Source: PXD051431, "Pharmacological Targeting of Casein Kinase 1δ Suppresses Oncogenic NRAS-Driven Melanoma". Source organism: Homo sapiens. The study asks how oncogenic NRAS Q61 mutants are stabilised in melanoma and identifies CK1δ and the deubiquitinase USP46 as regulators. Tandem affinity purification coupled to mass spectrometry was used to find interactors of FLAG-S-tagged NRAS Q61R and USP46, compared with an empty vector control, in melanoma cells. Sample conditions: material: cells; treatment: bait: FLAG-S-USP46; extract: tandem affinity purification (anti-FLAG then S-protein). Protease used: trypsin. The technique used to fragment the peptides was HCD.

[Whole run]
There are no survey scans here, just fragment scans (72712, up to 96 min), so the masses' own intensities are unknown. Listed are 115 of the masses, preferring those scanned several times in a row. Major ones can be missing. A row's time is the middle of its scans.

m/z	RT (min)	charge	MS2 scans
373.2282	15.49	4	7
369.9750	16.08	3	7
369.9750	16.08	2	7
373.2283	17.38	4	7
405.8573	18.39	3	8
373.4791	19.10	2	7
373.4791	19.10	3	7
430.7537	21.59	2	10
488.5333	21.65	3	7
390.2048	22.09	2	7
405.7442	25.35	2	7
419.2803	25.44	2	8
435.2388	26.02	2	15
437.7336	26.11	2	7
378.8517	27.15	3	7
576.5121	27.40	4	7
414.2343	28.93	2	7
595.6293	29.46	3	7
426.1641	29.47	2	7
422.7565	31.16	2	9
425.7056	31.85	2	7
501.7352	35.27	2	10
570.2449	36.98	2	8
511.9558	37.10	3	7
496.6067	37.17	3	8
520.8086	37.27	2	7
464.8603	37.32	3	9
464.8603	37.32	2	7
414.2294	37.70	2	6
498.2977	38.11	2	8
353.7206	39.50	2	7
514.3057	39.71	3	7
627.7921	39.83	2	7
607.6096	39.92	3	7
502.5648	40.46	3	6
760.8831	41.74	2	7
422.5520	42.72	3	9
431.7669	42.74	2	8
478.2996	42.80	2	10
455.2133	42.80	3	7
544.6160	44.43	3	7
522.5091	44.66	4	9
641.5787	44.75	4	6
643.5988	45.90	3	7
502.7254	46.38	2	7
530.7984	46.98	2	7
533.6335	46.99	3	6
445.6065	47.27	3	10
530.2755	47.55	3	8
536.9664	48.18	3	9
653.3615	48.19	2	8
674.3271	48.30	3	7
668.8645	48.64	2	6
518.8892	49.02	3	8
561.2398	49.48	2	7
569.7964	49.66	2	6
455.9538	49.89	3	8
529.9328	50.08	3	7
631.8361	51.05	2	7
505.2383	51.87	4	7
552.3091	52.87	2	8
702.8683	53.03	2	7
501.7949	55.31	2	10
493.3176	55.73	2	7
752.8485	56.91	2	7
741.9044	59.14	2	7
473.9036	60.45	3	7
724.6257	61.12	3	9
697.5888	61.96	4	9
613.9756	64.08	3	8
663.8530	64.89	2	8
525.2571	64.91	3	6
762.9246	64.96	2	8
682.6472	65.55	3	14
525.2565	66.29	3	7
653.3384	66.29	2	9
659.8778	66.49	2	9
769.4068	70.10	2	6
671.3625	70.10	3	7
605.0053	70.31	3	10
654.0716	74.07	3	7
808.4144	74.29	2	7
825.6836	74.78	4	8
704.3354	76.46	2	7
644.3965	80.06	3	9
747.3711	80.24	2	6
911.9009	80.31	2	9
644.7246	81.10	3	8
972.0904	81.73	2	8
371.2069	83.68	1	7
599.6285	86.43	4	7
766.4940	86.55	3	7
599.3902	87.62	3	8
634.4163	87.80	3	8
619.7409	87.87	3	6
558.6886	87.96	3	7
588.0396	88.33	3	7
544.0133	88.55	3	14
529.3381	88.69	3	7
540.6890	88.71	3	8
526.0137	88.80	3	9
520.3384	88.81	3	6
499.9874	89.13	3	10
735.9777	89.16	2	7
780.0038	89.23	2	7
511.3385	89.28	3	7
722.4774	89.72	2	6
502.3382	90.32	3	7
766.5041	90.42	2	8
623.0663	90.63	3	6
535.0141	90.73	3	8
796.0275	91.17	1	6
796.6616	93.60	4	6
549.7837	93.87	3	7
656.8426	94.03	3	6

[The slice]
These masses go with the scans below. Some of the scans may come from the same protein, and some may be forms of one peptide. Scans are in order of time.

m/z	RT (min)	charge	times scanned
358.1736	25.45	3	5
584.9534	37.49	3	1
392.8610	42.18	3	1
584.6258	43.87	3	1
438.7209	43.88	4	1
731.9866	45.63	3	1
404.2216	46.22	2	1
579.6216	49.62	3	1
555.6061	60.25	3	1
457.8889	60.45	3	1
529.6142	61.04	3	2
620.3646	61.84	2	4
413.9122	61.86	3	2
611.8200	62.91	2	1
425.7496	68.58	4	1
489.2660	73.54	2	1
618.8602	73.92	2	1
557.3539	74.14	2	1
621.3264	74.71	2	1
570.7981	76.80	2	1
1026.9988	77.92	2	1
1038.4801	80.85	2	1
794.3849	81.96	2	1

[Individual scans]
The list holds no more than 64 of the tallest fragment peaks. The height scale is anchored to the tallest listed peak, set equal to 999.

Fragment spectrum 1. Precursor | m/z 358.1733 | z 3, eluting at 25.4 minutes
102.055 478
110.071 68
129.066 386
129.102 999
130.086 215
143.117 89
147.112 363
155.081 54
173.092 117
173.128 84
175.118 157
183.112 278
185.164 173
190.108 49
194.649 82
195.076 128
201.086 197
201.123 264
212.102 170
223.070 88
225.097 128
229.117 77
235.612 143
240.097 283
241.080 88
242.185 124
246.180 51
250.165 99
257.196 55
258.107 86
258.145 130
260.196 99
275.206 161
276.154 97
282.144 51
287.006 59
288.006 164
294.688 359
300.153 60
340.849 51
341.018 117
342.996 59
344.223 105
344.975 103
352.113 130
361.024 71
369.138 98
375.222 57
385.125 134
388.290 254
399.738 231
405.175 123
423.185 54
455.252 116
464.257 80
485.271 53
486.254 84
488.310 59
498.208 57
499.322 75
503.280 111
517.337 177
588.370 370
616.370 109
Likeliest peptide: SHC(cam)IAEVEK
Confidence in the match: 0.90
Source protein: Albumin (ALB, P02769, Bos taurus), a common contaminant
Labelled peaks:
102.055: imm E
110.071: imm H
129.102: y1-H2O
130.086: y1-NH3
147.112: y1
225.097: b2
258.145: y2-H2O
276.154: y2
375.222: y3
385.125: b3
486.254: y4-H2O
498.208: b4

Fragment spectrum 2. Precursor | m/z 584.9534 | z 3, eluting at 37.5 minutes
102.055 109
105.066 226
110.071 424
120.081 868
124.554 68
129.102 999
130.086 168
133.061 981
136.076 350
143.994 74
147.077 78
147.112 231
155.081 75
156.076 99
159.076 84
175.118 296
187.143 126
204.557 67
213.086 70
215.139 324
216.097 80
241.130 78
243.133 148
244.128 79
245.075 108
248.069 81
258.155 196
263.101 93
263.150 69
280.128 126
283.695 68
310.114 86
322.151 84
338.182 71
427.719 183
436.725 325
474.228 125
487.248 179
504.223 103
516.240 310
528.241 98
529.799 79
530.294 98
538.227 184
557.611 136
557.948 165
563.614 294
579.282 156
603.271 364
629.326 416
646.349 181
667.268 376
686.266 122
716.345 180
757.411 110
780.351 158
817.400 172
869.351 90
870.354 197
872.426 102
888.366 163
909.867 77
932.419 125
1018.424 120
Likeliest peptide: TREELKDTLESEM(ox)R
Confidence in the match: 0.99
Source protein: DnaJ homolog subfamily C member 13 (DNAJC13, O75165)
Labelled peaks:
102.055: imm E
175.118: y1
241.130: b2-NH3
258.155: b2
322.151: y2
427.719: b7-H2O^2
436.725: b7^2
474.228: y4-CH4SO
487.248: b8^2
516.240: b4
538.227: y4
563.614: precursor-CH4SO^3
579.282: precursor-NH3^3
603.271: y5-CH4SO
629.326: b5
667.268: y5
716.345: b12^2
757.411: b6
780.351: y6
817.400: y13-H2O^2

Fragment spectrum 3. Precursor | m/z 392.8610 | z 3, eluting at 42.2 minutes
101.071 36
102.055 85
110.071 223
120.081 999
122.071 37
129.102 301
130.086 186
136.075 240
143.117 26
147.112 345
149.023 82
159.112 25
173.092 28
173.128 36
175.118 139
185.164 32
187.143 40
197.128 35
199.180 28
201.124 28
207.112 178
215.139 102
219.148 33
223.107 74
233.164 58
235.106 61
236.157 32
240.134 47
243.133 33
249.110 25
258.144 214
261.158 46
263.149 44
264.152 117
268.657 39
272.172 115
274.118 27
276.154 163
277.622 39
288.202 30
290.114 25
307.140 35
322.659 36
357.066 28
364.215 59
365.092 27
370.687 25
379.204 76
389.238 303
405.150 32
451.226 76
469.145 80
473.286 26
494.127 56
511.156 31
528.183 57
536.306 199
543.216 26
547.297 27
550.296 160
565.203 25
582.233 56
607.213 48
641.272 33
Likeliest peptide: NM(ox)HELFLEK
Confidence in the match: 0.98
Source protein: Insulin receptor substrate 4 (IRS4, O14654)
Labelled peaks:
102.055: imm E
110.071: imm H
120.081: imm F
129.102: y1-H2O
130.086: y1-NH3
147.112: y1
215.139: int. EL-CO
233.164: int. LF-CO
243.133: int. EL
258.144: y2-H2O
261.158: int. LF
268.657: y4^2
276.154: y2
389.238: y3
511.156: b4-NH3
528.183: b4
536.306: y4
641.272: b5

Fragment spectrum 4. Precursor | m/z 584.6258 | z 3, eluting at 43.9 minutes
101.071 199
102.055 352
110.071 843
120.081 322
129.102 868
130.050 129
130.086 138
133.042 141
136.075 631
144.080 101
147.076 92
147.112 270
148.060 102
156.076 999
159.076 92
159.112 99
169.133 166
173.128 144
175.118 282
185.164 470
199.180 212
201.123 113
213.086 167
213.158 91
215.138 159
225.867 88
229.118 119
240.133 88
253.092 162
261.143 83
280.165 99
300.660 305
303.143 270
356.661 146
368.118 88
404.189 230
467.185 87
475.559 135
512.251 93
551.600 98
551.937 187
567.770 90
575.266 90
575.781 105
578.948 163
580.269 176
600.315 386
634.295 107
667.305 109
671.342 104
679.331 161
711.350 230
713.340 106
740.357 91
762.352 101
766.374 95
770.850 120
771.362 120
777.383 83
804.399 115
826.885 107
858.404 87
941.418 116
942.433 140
Likeliest peptide: VLDHDVSKEEPVTFH
Confidence in the match: 0.99
Source protein: Merlin (NF2, P35240)
Labelled peaks:
102.055: imm E
110.071: imm H
120.081: imm F
156.076: y1
173.128: int. VT-CO
185.164: a2
201.123: int. VT
213.158: b2
229.118: int. LD
253.092: int. DH
300.660: y5^2
303.143: y2
368.118: int. DHD
404.189: y3
467.185: int. DHDV
475.559: y12^3
512.251: b9^2
551.600: y14^3
551.937: y14^3 13C
567.770: b10-H2O^2
578.948: precursor-NH3^3
580.269: b5
600.315: y5
679.331: b6
711.350: y6-H2O
766.374: b7
826.885: y14^2
858.404: y7

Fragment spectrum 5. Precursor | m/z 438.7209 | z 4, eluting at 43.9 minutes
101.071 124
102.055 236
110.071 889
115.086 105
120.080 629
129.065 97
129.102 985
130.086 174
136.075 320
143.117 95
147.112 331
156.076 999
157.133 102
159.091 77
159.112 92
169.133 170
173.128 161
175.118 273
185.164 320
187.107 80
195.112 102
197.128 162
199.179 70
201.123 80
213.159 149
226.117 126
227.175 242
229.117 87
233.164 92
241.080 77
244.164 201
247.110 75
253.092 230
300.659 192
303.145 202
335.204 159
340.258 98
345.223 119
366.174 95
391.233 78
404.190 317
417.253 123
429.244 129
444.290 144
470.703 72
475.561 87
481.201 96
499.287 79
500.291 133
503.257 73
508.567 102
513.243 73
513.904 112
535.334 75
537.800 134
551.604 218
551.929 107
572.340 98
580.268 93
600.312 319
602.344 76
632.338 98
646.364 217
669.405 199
The same neutral mass as scan 4, at another charge and at about the same time. Shared peaks include scan 4's b5, y1, y2, y3, y5, y5^2, y12^3 and y14^3.
Likeliest peptide: VLDHDVSKEEPVTFH
Confidence in the match: 0.99
Source protein: Merlin (NF2, P35240)
Labelled peaks:
102.055: imm E
110.071: imm H
120.080: imm F
156.076: y1
185.164: a2
213.159: b2
300.659: y5^2
303.145: y2
366.174: int. LDH
404.190: y3
475.561: y12^3
481.201: int. LDHD
503.257: y4
513.904: y13^3
551.604: y14^3
580.268: b5
600.312: y5

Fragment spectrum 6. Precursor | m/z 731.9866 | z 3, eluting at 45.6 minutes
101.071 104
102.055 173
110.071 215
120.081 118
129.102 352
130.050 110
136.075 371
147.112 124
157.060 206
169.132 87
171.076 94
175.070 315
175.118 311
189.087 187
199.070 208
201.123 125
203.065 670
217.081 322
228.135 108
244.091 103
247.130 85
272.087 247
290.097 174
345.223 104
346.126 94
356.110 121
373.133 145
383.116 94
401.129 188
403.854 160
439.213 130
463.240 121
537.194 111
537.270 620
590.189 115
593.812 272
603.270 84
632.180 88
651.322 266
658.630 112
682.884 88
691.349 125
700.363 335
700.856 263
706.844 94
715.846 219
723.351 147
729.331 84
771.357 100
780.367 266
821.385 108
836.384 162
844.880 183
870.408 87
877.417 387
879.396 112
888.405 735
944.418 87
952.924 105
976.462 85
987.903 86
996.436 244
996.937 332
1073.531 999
Likeliest peptide: SDSESEEEDLPVGEEVC(cam)KR
Confidence in the match: 0.99
Source protein: Insulin receptor substrate 4 (IRS4, O14654)
Labelled peaks:
102.055: imm E
175.070: a2
175.118: y1
189.087: int. SE-CO
199.070: int. SE-H2O
203.065: b2
217.081: int. SE
272.087: b3-H2O
290.097: b3
401.129: b4-H2O
439.213: y7^2
463.240: y3
537.270: y9^2
593.812: y10^2
651.322: y11^2
691.349: y5
706.844: y12-H2O^2
715.846: y12^2
771.357: y13-H2O^2
780.367: y13^2
836.384: y14-NH3^2
844.880: y14^2
877.417: y7
879.396: y15-H2O^2
888.405: y15^2
944.418: y16-NH3^2
952.924: y16^2
996.436: y17^2
996.937: y17^2 13C
1073.531: y9

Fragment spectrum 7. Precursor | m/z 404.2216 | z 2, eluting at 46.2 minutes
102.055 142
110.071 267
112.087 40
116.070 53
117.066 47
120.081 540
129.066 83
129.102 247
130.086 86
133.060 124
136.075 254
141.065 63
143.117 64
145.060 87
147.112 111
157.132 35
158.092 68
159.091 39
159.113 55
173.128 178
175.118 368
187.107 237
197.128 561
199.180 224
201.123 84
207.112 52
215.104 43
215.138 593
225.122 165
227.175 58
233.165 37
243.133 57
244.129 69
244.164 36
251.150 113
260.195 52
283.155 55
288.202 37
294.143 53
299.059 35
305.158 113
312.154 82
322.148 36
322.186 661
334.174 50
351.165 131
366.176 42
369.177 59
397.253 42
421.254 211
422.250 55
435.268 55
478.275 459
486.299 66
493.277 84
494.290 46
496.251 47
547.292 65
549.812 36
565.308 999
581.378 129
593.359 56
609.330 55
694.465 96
Likeliest peptide: ELSGVFR
Confidence in the match: 0.85
Source protein: Insulin receptor substrate 4 (IRS4, O14654)
Labelled peaks:
102.055: a1
112.087: imm R-NH3
117.066: int. SG-CO
120.081: imm F
145.060: int. SG
158.092: y1-NH3
173.128: int. LS-CO
175.118: y1
201.123: int. LS
215.138: a2
225.122: b2-H2O
243.133: b2
244.129: int. SGV
283.155: y5^2
305.158: y2-NH3
312.154: b3-H2O
322.186: y2
369.177: b4-H2O
421.254: y3
478.275: y4
547.292: y5-H2O
565.308: y5

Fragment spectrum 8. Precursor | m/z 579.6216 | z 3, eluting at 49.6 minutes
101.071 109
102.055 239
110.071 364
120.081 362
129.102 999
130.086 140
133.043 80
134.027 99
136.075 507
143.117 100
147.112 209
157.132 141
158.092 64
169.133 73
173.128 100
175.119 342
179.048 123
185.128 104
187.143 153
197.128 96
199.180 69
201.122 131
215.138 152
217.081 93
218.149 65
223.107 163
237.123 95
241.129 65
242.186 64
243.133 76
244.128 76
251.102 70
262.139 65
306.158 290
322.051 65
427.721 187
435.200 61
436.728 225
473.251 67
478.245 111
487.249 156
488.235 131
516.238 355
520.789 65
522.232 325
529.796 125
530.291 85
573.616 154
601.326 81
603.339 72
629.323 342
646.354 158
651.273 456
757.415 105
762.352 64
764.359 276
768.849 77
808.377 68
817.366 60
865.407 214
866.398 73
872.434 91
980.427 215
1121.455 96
Relative to scan 2, this peptide measures about 16.00 Da lighter. Recurring here: that scan's b4, b5, b6, b7^2, b8^2 and y1. Shifted by that mass: that scan's y2 to 306.158, y4 to 522.232, y5 to 651.273, y6 to 764.359.
Likeliest peptide: TREELKDTLESEMR
Confidence in the match: 0.99
Source protein: DnaJ homolog subfamily C member 13 (DNAJC13, O75165)
Labelled peaks:
102.055: imm E
158.092: y1-NH3
175.119: y1
241.129: b2-NH3
306.158: y2
427.721: b7-H2O^2
435.200: y3
436.728: b7^2
478.245: b8-H2O^2
487.249: b8^2
516.238: b4
522.232: y4
573.616: precursor-H2O^3
601.326: a5
629.323: b5
651.273: y5
757.415: b6
764.359: y6
865.407: y7
872.434: b7
980.427: y8

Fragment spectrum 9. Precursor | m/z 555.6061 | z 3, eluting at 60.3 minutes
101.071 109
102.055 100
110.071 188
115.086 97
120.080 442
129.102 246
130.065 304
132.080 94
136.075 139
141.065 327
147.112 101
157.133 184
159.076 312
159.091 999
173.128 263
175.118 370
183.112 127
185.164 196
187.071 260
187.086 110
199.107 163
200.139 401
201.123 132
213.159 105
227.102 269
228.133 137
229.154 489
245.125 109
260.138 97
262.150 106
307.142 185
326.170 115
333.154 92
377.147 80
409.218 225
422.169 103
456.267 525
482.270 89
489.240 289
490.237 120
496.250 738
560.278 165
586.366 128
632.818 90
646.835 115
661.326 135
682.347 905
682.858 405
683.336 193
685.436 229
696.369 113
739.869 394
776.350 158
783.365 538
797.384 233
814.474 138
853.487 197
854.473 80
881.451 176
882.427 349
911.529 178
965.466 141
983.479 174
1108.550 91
Likeliest peptide: ADDVRPEVTWSFSR
Confidence in the match: 0.99
Source protein: Prostaglandin F2 receptor negative regulator (PTGFRN, Q9P2B2)
Labelled peaks:
102.055: imm E
120.080: imm F
159.076: a2
159.091: imm W
173.128: int. VT-CO
175.118: y1
183.112: int. VT-H2O
187.071: b2
199.107: int. PE-CO
201.123: int. VT
227.102: int. PE
245.125: y2-NH3
262.150: y2
326.170: int. PEV
333.154: y5-NH3^2
409.218: y3
482.270: int. VRPE
496.250: y4
632.818: y10^2
739.869: y12^2
783.365: b7
797.384: y13^2
882.427: b8
965.466: b9-H2O
983.479: b9

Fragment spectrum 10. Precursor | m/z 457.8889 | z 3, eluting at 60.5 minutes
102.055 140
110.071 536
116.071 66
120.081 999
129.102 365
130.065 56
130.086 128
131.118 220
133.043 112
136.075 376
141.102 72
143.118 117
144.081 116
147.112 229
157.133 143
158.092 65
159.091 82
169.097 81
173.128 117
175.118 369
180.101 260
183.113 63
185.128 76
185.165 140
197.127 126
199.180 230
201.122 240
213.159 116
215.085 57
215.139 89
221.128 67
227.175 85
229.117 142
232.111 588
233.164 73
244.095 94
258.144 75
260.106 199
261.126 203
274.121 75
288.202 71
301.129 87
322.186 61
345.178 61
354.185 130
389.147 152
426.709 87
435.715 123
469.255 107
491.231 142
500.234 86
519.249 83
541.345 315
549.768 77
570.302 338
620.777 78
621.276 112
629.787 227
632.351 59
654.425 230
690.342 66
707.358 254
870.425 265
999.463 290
Likeliest peptide: IC(cam)VEYHTFFR
Confidence in the match: 0.99
Source protein: FERM, ARHGEF and pleckstrin domain-containing protein 2 (FARP2, O94887)
Labelled peaks:
102.055: imm E
110.071: imm H
120.081: imm F
133.043: imm C(cam)
136.075: imm Y
158.092: y1-NH3
175.118: y1
201.122: int. VE-CO
229.117: int. VE
232.111: int. C(cam)V-CO
260.106: int. C(cam)V
274.121: b2
301.129: int. YH
322.186: y2
345.178: y5-H2O^2
354.185: y5^2
389.147: int. C(cam)VE
426.709: y6-H2O^2
435.715: y6^2
469.255: y3
491.231: y7-H2O^2
500.234: y7^2
549.768: y8^2
570.302: y4
620.777: y9-H2O^2
621.276: y9-NH3^2
629.787: y9^2
690.342: y5-NH3
707.358: y5
870.425: y6
999.463: y7

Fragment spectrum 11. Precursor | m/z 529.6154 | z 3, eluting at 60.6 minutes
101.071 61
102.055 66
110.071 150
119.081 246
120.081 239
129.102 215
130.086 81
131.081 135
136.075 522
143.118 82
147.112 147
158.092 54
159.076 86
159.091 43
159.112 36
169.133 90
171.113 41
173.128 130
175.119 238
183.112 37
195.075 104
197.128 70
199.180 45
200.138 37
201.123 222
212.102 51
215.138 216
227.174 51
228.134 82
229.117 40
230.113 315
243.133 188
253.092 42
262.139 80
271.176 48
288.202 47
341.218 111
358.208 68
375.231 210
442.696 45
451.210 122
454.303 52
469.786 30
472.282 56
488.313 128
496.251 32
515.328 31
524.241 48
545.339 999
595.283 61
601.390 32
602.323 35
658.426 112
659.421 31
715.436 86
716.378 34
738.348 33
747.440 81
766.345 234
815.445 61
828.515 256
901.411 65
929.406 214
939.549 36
Likeliest peptide: SAIDHAGNYIGISLR
Confidence in the match: 0.99
Source protein: DnaJ homolog subfamily C member 13 (DNAJC13, O75165)
Labelled peaks:
110.071: imm H
131.081: a2
136.075: imm Y
143.118: int. IG-CO
158.092: y1-NH3
159.076: b2
171.113: int. IG
173.128: int. IS-CO
175.119: y1
183.112: int. IS-H2O
201.123: int. IS
229.117: int. ID
253.092: int. DH
271.176: y2-NH3
288.202: y2
358.208: y3-NH3
375.231: y3
488.313: y4
496.251: a5
524.241: b5
545.339: y5
595.283: b6
658.426: y6
738.348: a8
766.345: b8
901.411: a9
929.406: b9

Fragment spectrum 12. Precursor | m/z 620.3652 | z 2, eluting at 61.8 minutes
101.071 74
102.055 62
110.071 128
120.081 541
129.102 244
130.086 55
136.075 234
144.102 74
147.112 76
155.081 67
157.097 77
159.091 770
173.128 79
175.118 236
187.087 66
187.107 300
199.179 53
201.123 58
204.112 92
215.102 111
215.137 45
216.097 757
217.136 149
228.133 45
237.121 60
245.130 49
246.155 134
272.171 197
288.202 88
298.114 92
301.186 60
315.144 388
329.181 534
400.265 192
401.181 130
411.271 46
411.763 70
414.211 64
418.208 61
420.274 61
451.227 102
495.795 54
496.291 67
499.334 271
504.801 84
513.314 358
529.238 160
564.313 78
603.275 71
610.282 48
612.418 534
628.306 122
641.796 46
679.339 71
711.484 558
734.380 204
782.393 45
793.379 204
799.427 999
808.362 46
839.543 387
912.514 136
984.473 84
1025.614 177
Likeliest peptide: DVWQVIVKPR
Confidence in the match: 0.99
Source protein: Insulin receptor substrate 4 (IRS4, O14654)
Labelled peaks:
101.071: imm Q
159.091: imm W
175.118: y1
187.107: a2
215.102: b2
228.133: int. QV
272.171: y2
315.144: int. WQ
400.265: y3
401.181: b3
411.763: y7-NH3^2
414.211: int. VWQ
420.274: y7^2
499.334: y4
504.801: y8-NH3^2
513.314: y8^2
529.238: b4
612.418: y5
628.306: b5
711.484: y6
839.543: y7
1025.614: y8

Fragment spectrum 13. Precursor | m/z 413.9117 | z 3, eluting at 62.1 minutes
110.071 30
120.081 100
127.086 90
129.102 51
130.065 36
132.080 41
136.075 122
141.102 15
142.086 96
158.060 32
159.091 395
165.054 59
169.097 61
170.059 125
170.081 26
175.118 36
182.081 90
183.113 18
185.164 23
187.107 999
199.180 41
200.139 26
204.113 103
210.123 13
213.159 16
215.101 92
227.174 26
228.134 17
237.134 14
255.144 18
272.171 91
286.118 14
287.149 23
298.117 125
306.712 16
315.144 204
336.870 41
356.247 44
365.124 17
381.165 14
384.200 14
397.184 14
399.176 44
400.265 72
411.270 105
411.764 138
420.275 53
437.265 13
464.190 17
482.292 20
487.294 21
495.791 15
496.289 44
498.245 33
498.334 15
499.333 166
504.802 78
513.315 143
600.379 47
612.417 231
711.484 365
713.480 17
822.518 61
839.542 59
The same neutral mass as scan 12, at another charge and at about the same time. The peaks in common include that scan's y2, y3, y4, y5, y6, y7, y7^2 and y8^2.
Likeliest peptide: DVWQVIVKPR
Confidence in the match: 0.99
Source protein: Insulin receptor substrate 4 (IRS4, O14654)
Labelled peaks:
159.091: imm W
175.118: y1
185.164: int. VI-CO
187.107: a2
200.139: int. QV-CO
213.159: int. VI
215.101: b2
228.134: int. QV
255.144: y2-NH3
272.171: y2
287.149: int. WQ-CO
306.712: y5^2
315.144: int. WQ
356.247: y6^2
400.265: y3
411.764: y7-NH3^2
420.275: y7^2
499.333: y4
504.802: y8-NH3^2
513.315: y8^2
612.417: y5
711.484: y6
822.518: y7-NH3
839.542: y7

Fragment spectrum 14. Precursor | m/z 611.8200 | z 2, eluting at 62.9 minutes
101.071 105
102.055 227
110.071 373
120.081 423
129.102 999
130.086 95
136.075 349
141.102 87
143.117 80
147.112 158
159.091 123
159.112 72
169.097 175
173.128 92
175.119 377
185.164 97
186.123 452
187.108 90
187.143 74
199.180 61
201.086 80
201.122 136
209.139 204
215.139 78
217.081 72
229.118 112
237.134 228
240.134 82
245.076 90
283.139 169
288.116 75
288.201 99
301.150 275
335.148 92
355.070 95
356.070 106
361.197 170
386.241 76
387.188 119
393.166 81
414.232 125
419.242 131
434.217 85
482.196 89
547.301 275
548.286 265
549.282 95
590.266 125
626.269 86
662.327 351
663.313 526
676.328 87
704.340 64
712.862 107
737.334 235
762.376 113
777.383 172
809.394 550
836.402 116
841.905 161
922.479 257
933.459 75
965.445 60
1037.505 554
Likeliest peptide: GKDLFDLVC(cam)R
Confidence in the match: 0.99
Source protein: Merlin (NF2, P35240)
Labelled peaks:
120.081: imm F
169.097: b2-NH3
175.119: y1
186.123: b2
283.139: b3-H2O
301.150: b3
335.148: y2
386.241: a4
414.232: b4
434.217: y3
547.301: y4
662.327: y5
676.328: b6
809.394: y6
922.479: y7
1037.505: y8

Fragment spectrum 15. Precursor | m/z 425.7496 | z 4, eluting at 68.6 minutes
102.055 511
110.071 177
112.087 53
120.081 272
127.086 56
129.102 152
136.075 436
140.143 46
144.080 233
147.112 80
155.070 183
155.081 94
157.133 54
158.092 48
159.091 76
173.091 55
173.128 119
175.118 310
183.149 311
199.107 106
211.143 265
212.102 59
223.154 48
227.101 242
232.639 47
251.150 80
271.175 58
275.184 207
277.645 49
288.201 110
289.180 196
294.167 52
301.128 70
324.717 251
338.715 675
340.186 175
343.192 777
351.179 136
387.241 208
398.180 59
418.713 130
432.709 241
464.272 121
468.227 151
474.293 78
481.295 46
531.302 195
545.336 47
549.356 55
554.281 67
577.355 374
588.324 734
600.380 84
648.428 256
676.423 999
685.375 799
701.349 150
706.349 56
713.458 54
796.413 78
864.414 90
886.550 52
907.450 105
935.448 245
Likeliest peptide: RHLGLVPLEPGGWLR
Confidence in the match: 0.99
Source protein: Insulin receptor substrate 4 (IRS4, O14654)
Labelled peaks:
102.055: imm E
110.071: imm H
112.087: imm R-NH3
127.086: int. PG-CO
155.081: int. PG
158.092: y1-NH3
159.091: imm W
175.118: y1
183.149: int. PL-CO
199.107: int. EP-CO
211.143: int. PL
212.102: int. PGG
223.154: int. HL-CO
227.101: int. EP
232.639: b4^2
251.150: int. HL
271.175: y2-NH3
288.201: y2
289.180: b5^2
294.167: b2
301.128: int. GGW
338.715: b6^2
340.186: int. PLE
343.192: y6^2
387.241: b7^2
398.180: int. PGGW
464.272: b4
531.302: y4
549.356: a5
577.355: b5
588.324: y5
648.428: a6
676.423: b6
685.375: y6
796.413: y7-H2O

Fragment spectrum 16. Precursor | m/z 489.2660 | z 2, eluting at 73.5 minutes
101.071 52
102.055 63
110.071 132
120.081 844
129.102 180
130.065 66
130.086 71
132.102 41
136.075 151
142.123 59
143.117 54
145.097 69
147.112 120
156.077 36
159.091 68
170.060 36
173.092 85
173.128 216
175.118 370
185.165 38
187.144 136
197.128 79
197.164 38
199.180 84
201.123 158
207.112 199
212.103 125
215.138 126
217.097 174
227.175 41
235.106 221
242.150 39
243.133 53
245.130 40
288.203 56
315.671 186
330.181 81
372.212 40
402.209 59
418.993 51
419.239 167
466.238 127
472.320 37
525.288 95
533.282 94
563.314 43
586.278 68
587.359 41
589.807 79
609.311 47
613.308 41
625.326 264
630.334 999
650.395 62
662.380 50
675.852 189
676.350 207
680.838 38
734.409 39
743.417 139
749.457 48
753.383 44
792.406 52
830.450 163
Likeliest peptide: FSLPNPFR
Confidence in the match: 0.99
Source protein: Insulin receptor substrate 4 (IRS4, O14654)
Labelled peaks:
120.081: imm F
173.128: int. SL-CO
175.118: y1
201.123: int. SL
207.112: a2
212.103: int. PN
217.097: b2-H2O
235.106: b2
245.130: int. PF
315.671: y5^2
330.181: b3-H2O
372.212: y6^2
402.209: y3-NH3
419.239: y3
533.282: y4
613.308: y5-NH3
630.334: y5
743.417: y6
830.450: y7

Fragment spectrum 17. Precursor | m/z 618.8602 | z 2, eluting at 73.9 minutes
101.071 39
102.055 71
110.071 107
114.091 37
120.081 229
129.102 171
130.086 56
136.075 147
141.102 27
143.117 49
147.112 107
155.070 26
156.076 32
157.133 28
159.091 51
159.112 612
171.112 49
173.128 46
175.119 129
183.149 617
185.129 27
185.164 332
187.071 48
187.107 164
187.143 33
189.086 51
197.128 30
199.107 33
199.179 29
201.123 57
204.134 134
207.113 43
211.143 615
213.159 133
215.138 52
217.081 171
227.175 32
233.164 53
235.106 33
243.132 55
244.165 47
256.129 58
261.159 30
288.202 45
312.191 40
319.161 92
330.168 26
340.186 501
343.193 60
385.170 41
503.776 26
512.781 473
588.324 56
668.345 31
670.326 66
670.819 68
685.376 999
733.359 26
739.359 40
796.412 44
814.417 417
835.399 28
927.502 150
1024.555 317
Relative to scan 15, the neutral mass is about 463.26 Da lighter. The peaks in common include that scan's y1, y2, y5, y6 and y6^2. Shifted by that mass: scan 15's b6 to 213.159 (b2 here).
Likeliest peptide: LVPLEPGGWLR
Confidence in the match: 0.99
Source protein: Insulin receptor substrate 4 (IRS4, O14654)
Labelled peaks:
102.055: imm E
159.091: imm W
175.119: y1
185.164: a2
213.159: b2
288.202: y2
340.186: int. PLE
343.193: y6^2
503.776: y9-H2O^2
512.781: y9^2
588.324: y5
668.345: y6-NH3
685.376: y6
796.412: y7-H2O
814.417: y7
927.502: y8
1024.555: y9

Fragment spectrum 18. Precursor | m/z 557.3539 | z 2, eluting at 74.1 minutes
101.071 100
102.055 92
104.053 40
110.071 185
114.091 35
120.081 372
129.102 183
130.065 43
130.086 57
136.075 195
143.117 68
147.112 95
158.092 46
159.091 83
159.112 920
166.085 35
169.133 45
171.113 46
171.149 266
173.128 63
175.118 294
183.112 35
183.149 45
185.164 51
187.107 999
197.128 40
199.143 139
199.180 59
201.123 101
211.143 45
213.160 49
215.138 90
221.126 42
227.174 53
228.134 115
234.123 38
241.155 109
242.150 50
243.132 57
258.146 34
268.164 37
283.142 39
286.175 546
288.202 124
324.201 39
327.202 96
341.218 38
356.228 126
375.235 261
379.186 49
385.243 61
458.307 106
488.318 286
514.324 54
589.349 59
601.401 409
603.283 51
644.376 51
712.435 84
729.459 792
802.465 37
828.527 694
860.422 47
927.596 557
Likeliest peptide: SVVVQLLSIR
Confidence in the match: 0.99
Source protein: Insulin receptor substrate 4 (IRS4, O14654)
Labelled peaks:
101.071: imm Q
158.092: y1-NH3
159.112: a2
171.149: int. VV-CO
173.128: int. LS-CO
175.118: y1
183.112: int. LS-H2O
187.107: b2
199.143: int. VV
199.180: int. LL-CO
201.123: int. LS
227.174: int. LL
228.134: int. VQ
242.150: int. QL
268.164: b3-H2O
286.175: b3
288.202: y2
327.202: int. VVQ
341.218: int. VQL
356.228: y6-H2O^2
375.235: y3
385.243: b4
488.318: y4
601.401: y5
712.435: y6-NH3
729.459: y6
828.527: y7
927.596: y8

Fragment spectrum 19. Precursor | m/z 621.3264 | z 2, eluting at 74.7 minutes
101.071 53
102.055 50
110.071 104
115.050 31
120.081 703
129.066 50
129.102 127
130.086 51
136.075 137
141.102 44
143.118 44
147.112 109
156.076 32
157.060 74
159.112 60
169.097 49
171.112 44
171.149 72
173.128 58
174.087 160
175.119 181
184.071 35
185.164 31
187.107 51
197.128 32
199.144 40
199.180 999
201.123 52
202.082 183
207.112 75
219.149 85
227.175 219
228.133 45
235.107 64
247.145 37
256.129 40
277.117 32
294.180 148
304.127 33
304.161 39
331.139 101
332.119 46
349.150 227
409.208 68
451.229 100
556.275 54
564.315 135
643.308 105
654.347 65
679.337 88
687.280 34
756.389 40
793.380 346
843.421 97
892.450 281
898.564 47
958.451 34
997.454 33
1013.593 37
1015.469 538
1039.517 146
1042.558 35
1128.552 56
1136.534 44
Likeliest peptide: LIGDSLSFDFK
Confidence in the match: 0.99
Source protein: Merlin (NF2, P35240)
Labelled peaks:
120.081: imm F
129.102: y1-H2O
130.086: y1-NH3
143.118: int. IG-CO
147.112: y1
171.112: int. IG
173.128: int. SL-CO
199.180: a2
201.123: int. SL
207.112: int. SF-CO
227.175: b2
235.107: int. SF
294.180: y2
409.208: y3
556.275: y4
643.308: y5
756.389: y6
843.421: y7
958.451: y8
997.454: y9-H2O
1015.469: y9
1128.552: y10

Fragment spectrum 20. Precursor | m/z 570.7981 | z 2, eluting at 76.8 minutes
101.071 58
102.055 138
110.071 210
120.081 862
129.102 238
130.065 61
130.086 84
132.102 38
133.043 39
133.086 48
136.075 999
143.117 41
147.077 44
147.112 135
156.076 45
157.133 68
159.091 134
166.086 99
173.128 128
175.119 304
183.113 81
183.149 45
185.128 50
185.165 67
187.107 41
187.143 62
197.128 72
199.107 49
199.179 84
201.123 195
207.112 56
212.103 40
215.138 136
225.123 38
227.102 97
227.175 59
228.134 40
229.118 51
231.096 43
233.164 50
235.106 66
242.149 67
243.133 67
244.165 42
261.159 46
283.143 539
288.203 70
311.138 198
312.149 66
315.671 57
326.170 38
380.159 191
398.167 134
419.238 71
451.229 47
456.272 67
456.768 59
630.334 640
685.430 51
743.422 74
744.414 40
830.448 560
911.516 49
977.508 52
Against scan 16, the neutral mass is about 163.06 Da heavier. Shared peaks include that scan's y1, y3, y5, y5^2, y6 and y7. Moved by the same mass: that scan's b2 to 398.167 (b3 here).
Likeliest peptide: YFSLPNPFR
Confidence in the match: 0.99
Source protein: Insulin receptor substrate 4 (IRS4, O14654)
Labelled peaks:
120.081: imm F
136.075: imm Y
173.128: int. SL-CO
175.119: y1
183.113: int. SL-H2O
201.123: int. SL
207.112: int. FS-CO
212.103: int. PN
235.106: int. FS
283.143: a2
311.138: b2
315.671: y5^2
380.159: b3-H2O
398.167: b3
419.238: y3
630.334: y5
743.422: y6
830.448: y7
977.508: y8

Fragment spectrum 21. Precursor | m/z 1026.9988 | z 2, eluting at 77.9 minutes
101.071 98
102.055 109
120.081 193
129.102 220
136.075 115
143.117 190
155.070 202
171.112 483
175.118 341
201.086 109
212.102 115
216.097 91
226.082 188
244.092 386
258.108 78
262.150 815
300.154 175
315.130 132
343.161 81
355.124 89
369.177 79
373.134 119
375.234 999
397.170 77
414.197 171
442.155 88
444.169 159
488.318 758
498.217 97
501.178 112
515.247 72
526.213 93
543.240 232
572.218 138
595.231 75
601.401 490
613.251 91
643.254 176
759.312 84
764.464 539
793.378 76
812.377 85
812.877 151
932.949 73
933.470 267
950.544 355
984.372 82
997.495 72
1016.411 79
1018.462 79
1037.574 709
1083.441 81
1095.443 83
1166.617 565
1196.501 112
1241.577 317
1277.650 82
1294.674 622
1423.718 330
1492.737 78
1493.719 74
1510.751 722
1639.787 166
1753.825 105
Likeliest peptide: VAENESEQESWYLLLSR
Confidence in the match: 0.99
Source protein: Insulin receptor substrate 4 (IRS4, O14654)
Labelled peaks:
101.071: imm Q
102.055: imm E
136.075: imm Y
143.117: a2
171.112: b2
175.118: y1
201.086: int. AE
216.097: int. EN-CO
226.082: int. EN-H2O
244.092: int. EN
258.108: int. EQ
262.150: y2
300.154: b3
315.130: int. AEN
355.124: int. ENE-H2O
373.134: int. ENE
375.234: y3
397.170: b4-NH3
414.197: b4
444.169: int. AENE
488.318: y4
515.247: a5
526.213: b5-NH3
543.240: b5
601.401: y5
759.312: b7
764.464: y6
950.544: y7
1016.411: b9
1037.574: y8
1166.617: y9
1277.650: y10-NH3
1294.674: y10
1423.718: y11
1492.737: y12-H2O
1493.719: y12-NH3
1510.751: y12
1639.787: y13
1753.825: y14

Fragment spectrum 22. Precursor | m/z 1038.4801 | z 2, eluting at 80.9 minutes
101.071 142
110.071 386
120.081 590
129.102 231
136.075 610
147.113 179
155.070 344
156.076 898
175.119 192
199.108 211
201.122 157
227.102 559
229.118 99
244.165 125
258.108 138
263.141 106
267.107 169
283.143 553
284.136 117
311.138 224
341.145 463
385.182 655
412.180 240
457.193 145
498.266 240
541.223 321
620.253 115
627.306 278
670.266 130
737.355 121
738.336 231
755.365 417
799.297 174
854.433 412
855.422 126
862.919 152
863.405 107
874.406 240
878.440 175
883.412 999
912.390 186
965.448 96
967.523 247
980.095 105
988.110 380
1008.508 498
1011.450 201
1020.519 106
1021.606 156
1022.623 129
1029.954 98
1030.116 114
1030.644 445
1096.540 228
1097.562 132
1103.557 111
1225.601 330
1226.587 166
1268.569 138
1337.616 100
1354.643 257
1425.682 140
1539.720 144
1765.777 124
Likeliest peptide: FYPENAEEELVQEITQH
Confidence in the match: 0.99
Source protein: Merlin (NF2, P35240)
Labelled peaks:
101.071: imm Q
110.071: imm H
120.081: imm F
136.075: imm Y
156.076: y1
199.108: int. PE-CO
227.102: int. PE
258.108: int. QE
267.107: y2-NH3
283.143: a2
284.136: y2
311.138: b2
341.145: int. PEN
385.182: y3
412.180: int. PENA
498.266: y4
541.223: int. PENAE
627.306: y5
670.266: int. PENAEE
737.355: y6-H2O
738.336: y6-NH3
755.365: y6
854.433: y7
874.406: y15-H2O^2
883.412: y15^2
967.523: y8
1225.601: y10
1337.616: y11-NH3
1354.643: y11
1425.682: y12
1539.720: y13

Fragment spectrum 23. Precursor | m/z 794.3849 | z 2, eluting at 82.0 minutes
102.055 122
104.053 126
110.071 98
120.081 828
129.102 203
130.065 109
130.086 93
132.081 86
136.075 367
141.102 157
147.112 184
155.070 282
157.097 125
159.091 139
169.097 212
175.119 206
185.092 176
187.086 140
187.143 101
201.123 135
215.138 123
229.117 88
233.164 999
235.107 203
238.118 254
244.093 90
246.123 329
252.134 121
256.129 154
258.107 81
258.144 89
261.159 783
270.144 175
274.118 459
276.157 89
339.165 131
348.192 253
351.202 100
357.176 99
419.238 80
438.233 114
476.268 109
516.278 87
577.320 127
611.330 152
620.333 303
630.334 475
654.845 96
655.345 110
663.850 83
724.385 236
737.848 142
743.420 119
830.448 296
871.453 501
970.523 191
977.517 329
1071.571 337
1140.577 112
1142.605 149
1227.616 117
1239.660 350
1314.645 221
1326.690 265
Relative to scan 20, this peptide measures about 447.17 Da heavier. Recurring here: scan 20's y1, y3, y5, y6, y7 and y8.
Likeliest peptide: SWSSYFSLPNPFR
Confidence in the match: 0.99
Source protein: Insulin receptor substrate 4 (IRS4, O14654)
Labelled peaks:
120.081: imm F
136.075: imm Y
159.091: imm W
175.119: y1
246.123: a2
274.118: b2
348.192: int. FSL
419.238: y3
630.334: y5
743.420: y6
830.448: y7
977.517: y8
1140.577: y9
1227.616: y10
1314.645: y11

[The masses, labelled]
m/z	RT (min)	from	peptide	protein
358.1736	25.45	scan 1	SHC(cam)IAEVEK	ALB of Bos taurus, a contaminant
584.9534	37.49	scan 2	TREELKDTLESEM(ox)R	DNAJC13
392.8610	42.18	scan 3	NM(ox)HELFLEK	IRS4
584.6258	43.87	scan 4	VLDHDVSKEEPVTFH	NF2
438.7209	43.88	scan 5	VLDHDVSKEEPVTFH	NF2
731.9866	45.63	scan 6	SDSESEEEDLPVGEEVC(cam)KR	IRS4
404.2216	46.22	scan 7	ELSGVFR	IRS4
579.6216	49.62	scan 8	TREELKDTLESEMR	DNAJC13
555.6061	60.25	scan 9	ADDVRPEVTWSFSR	PTGFRN
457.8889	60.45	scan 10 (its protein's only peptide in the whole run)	IC(cam)VEYHTFFR	FARP2 (rests on one peptide)
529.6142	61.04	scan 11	SAIDHAGNYIGISLR	DNAJC13
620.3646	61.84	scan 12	DVWQVIVKPR	IRS4
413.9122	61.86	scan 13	DVWQVIVKPR	IRS4
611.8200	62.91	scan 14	GKDLFDLVC(cam)R	NF2
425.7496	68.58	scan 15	RHLGLVPLEPGGWLR	IRS4
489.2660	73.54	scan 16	FSLPNPFR	IRS4
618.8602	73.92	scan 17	LVPLEPGGWLR	IRS4
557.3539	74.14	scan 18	SVVVQLLSIR	IRS4
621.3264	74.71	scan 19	LIGDSLSFDFK	NF2
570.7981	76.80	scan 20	YFSLPNPFR	IRS4
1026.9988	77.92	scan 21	VAENESEQESWYLLLSR	IRS4
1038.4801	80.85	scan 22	FYPENAEEELVQEITQH	NF2
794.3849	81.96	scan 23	SWSSYFSLPNPFR	IRS4

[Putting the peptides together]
- Scans 2, 8 and 11: 2 peptides of DnaJ homolog subfamily C member 13 (DNAJC13, O75165). These scans cover residues 193-207 and 780-793 of its 2243 residues.
- Scans 3, 6, 7, 12, 13, 15, 16, 17, 18, 20, 21 and 23: 11 peptides of Insulin receptor substrate 4 (IRS4, O14654). These scans cover residues 64-82, 180-196, 233-242, 249-255, 274-283, 319-327, 359-373 and 804-816 of its 1257 residues.
- Scans 4, 5, 14, 19 and 22: 4 peptides of Merlin (NF2, P35240). These scans cover residues 43-52, 81-95, 100-116 and 500-510 of its 595 residues.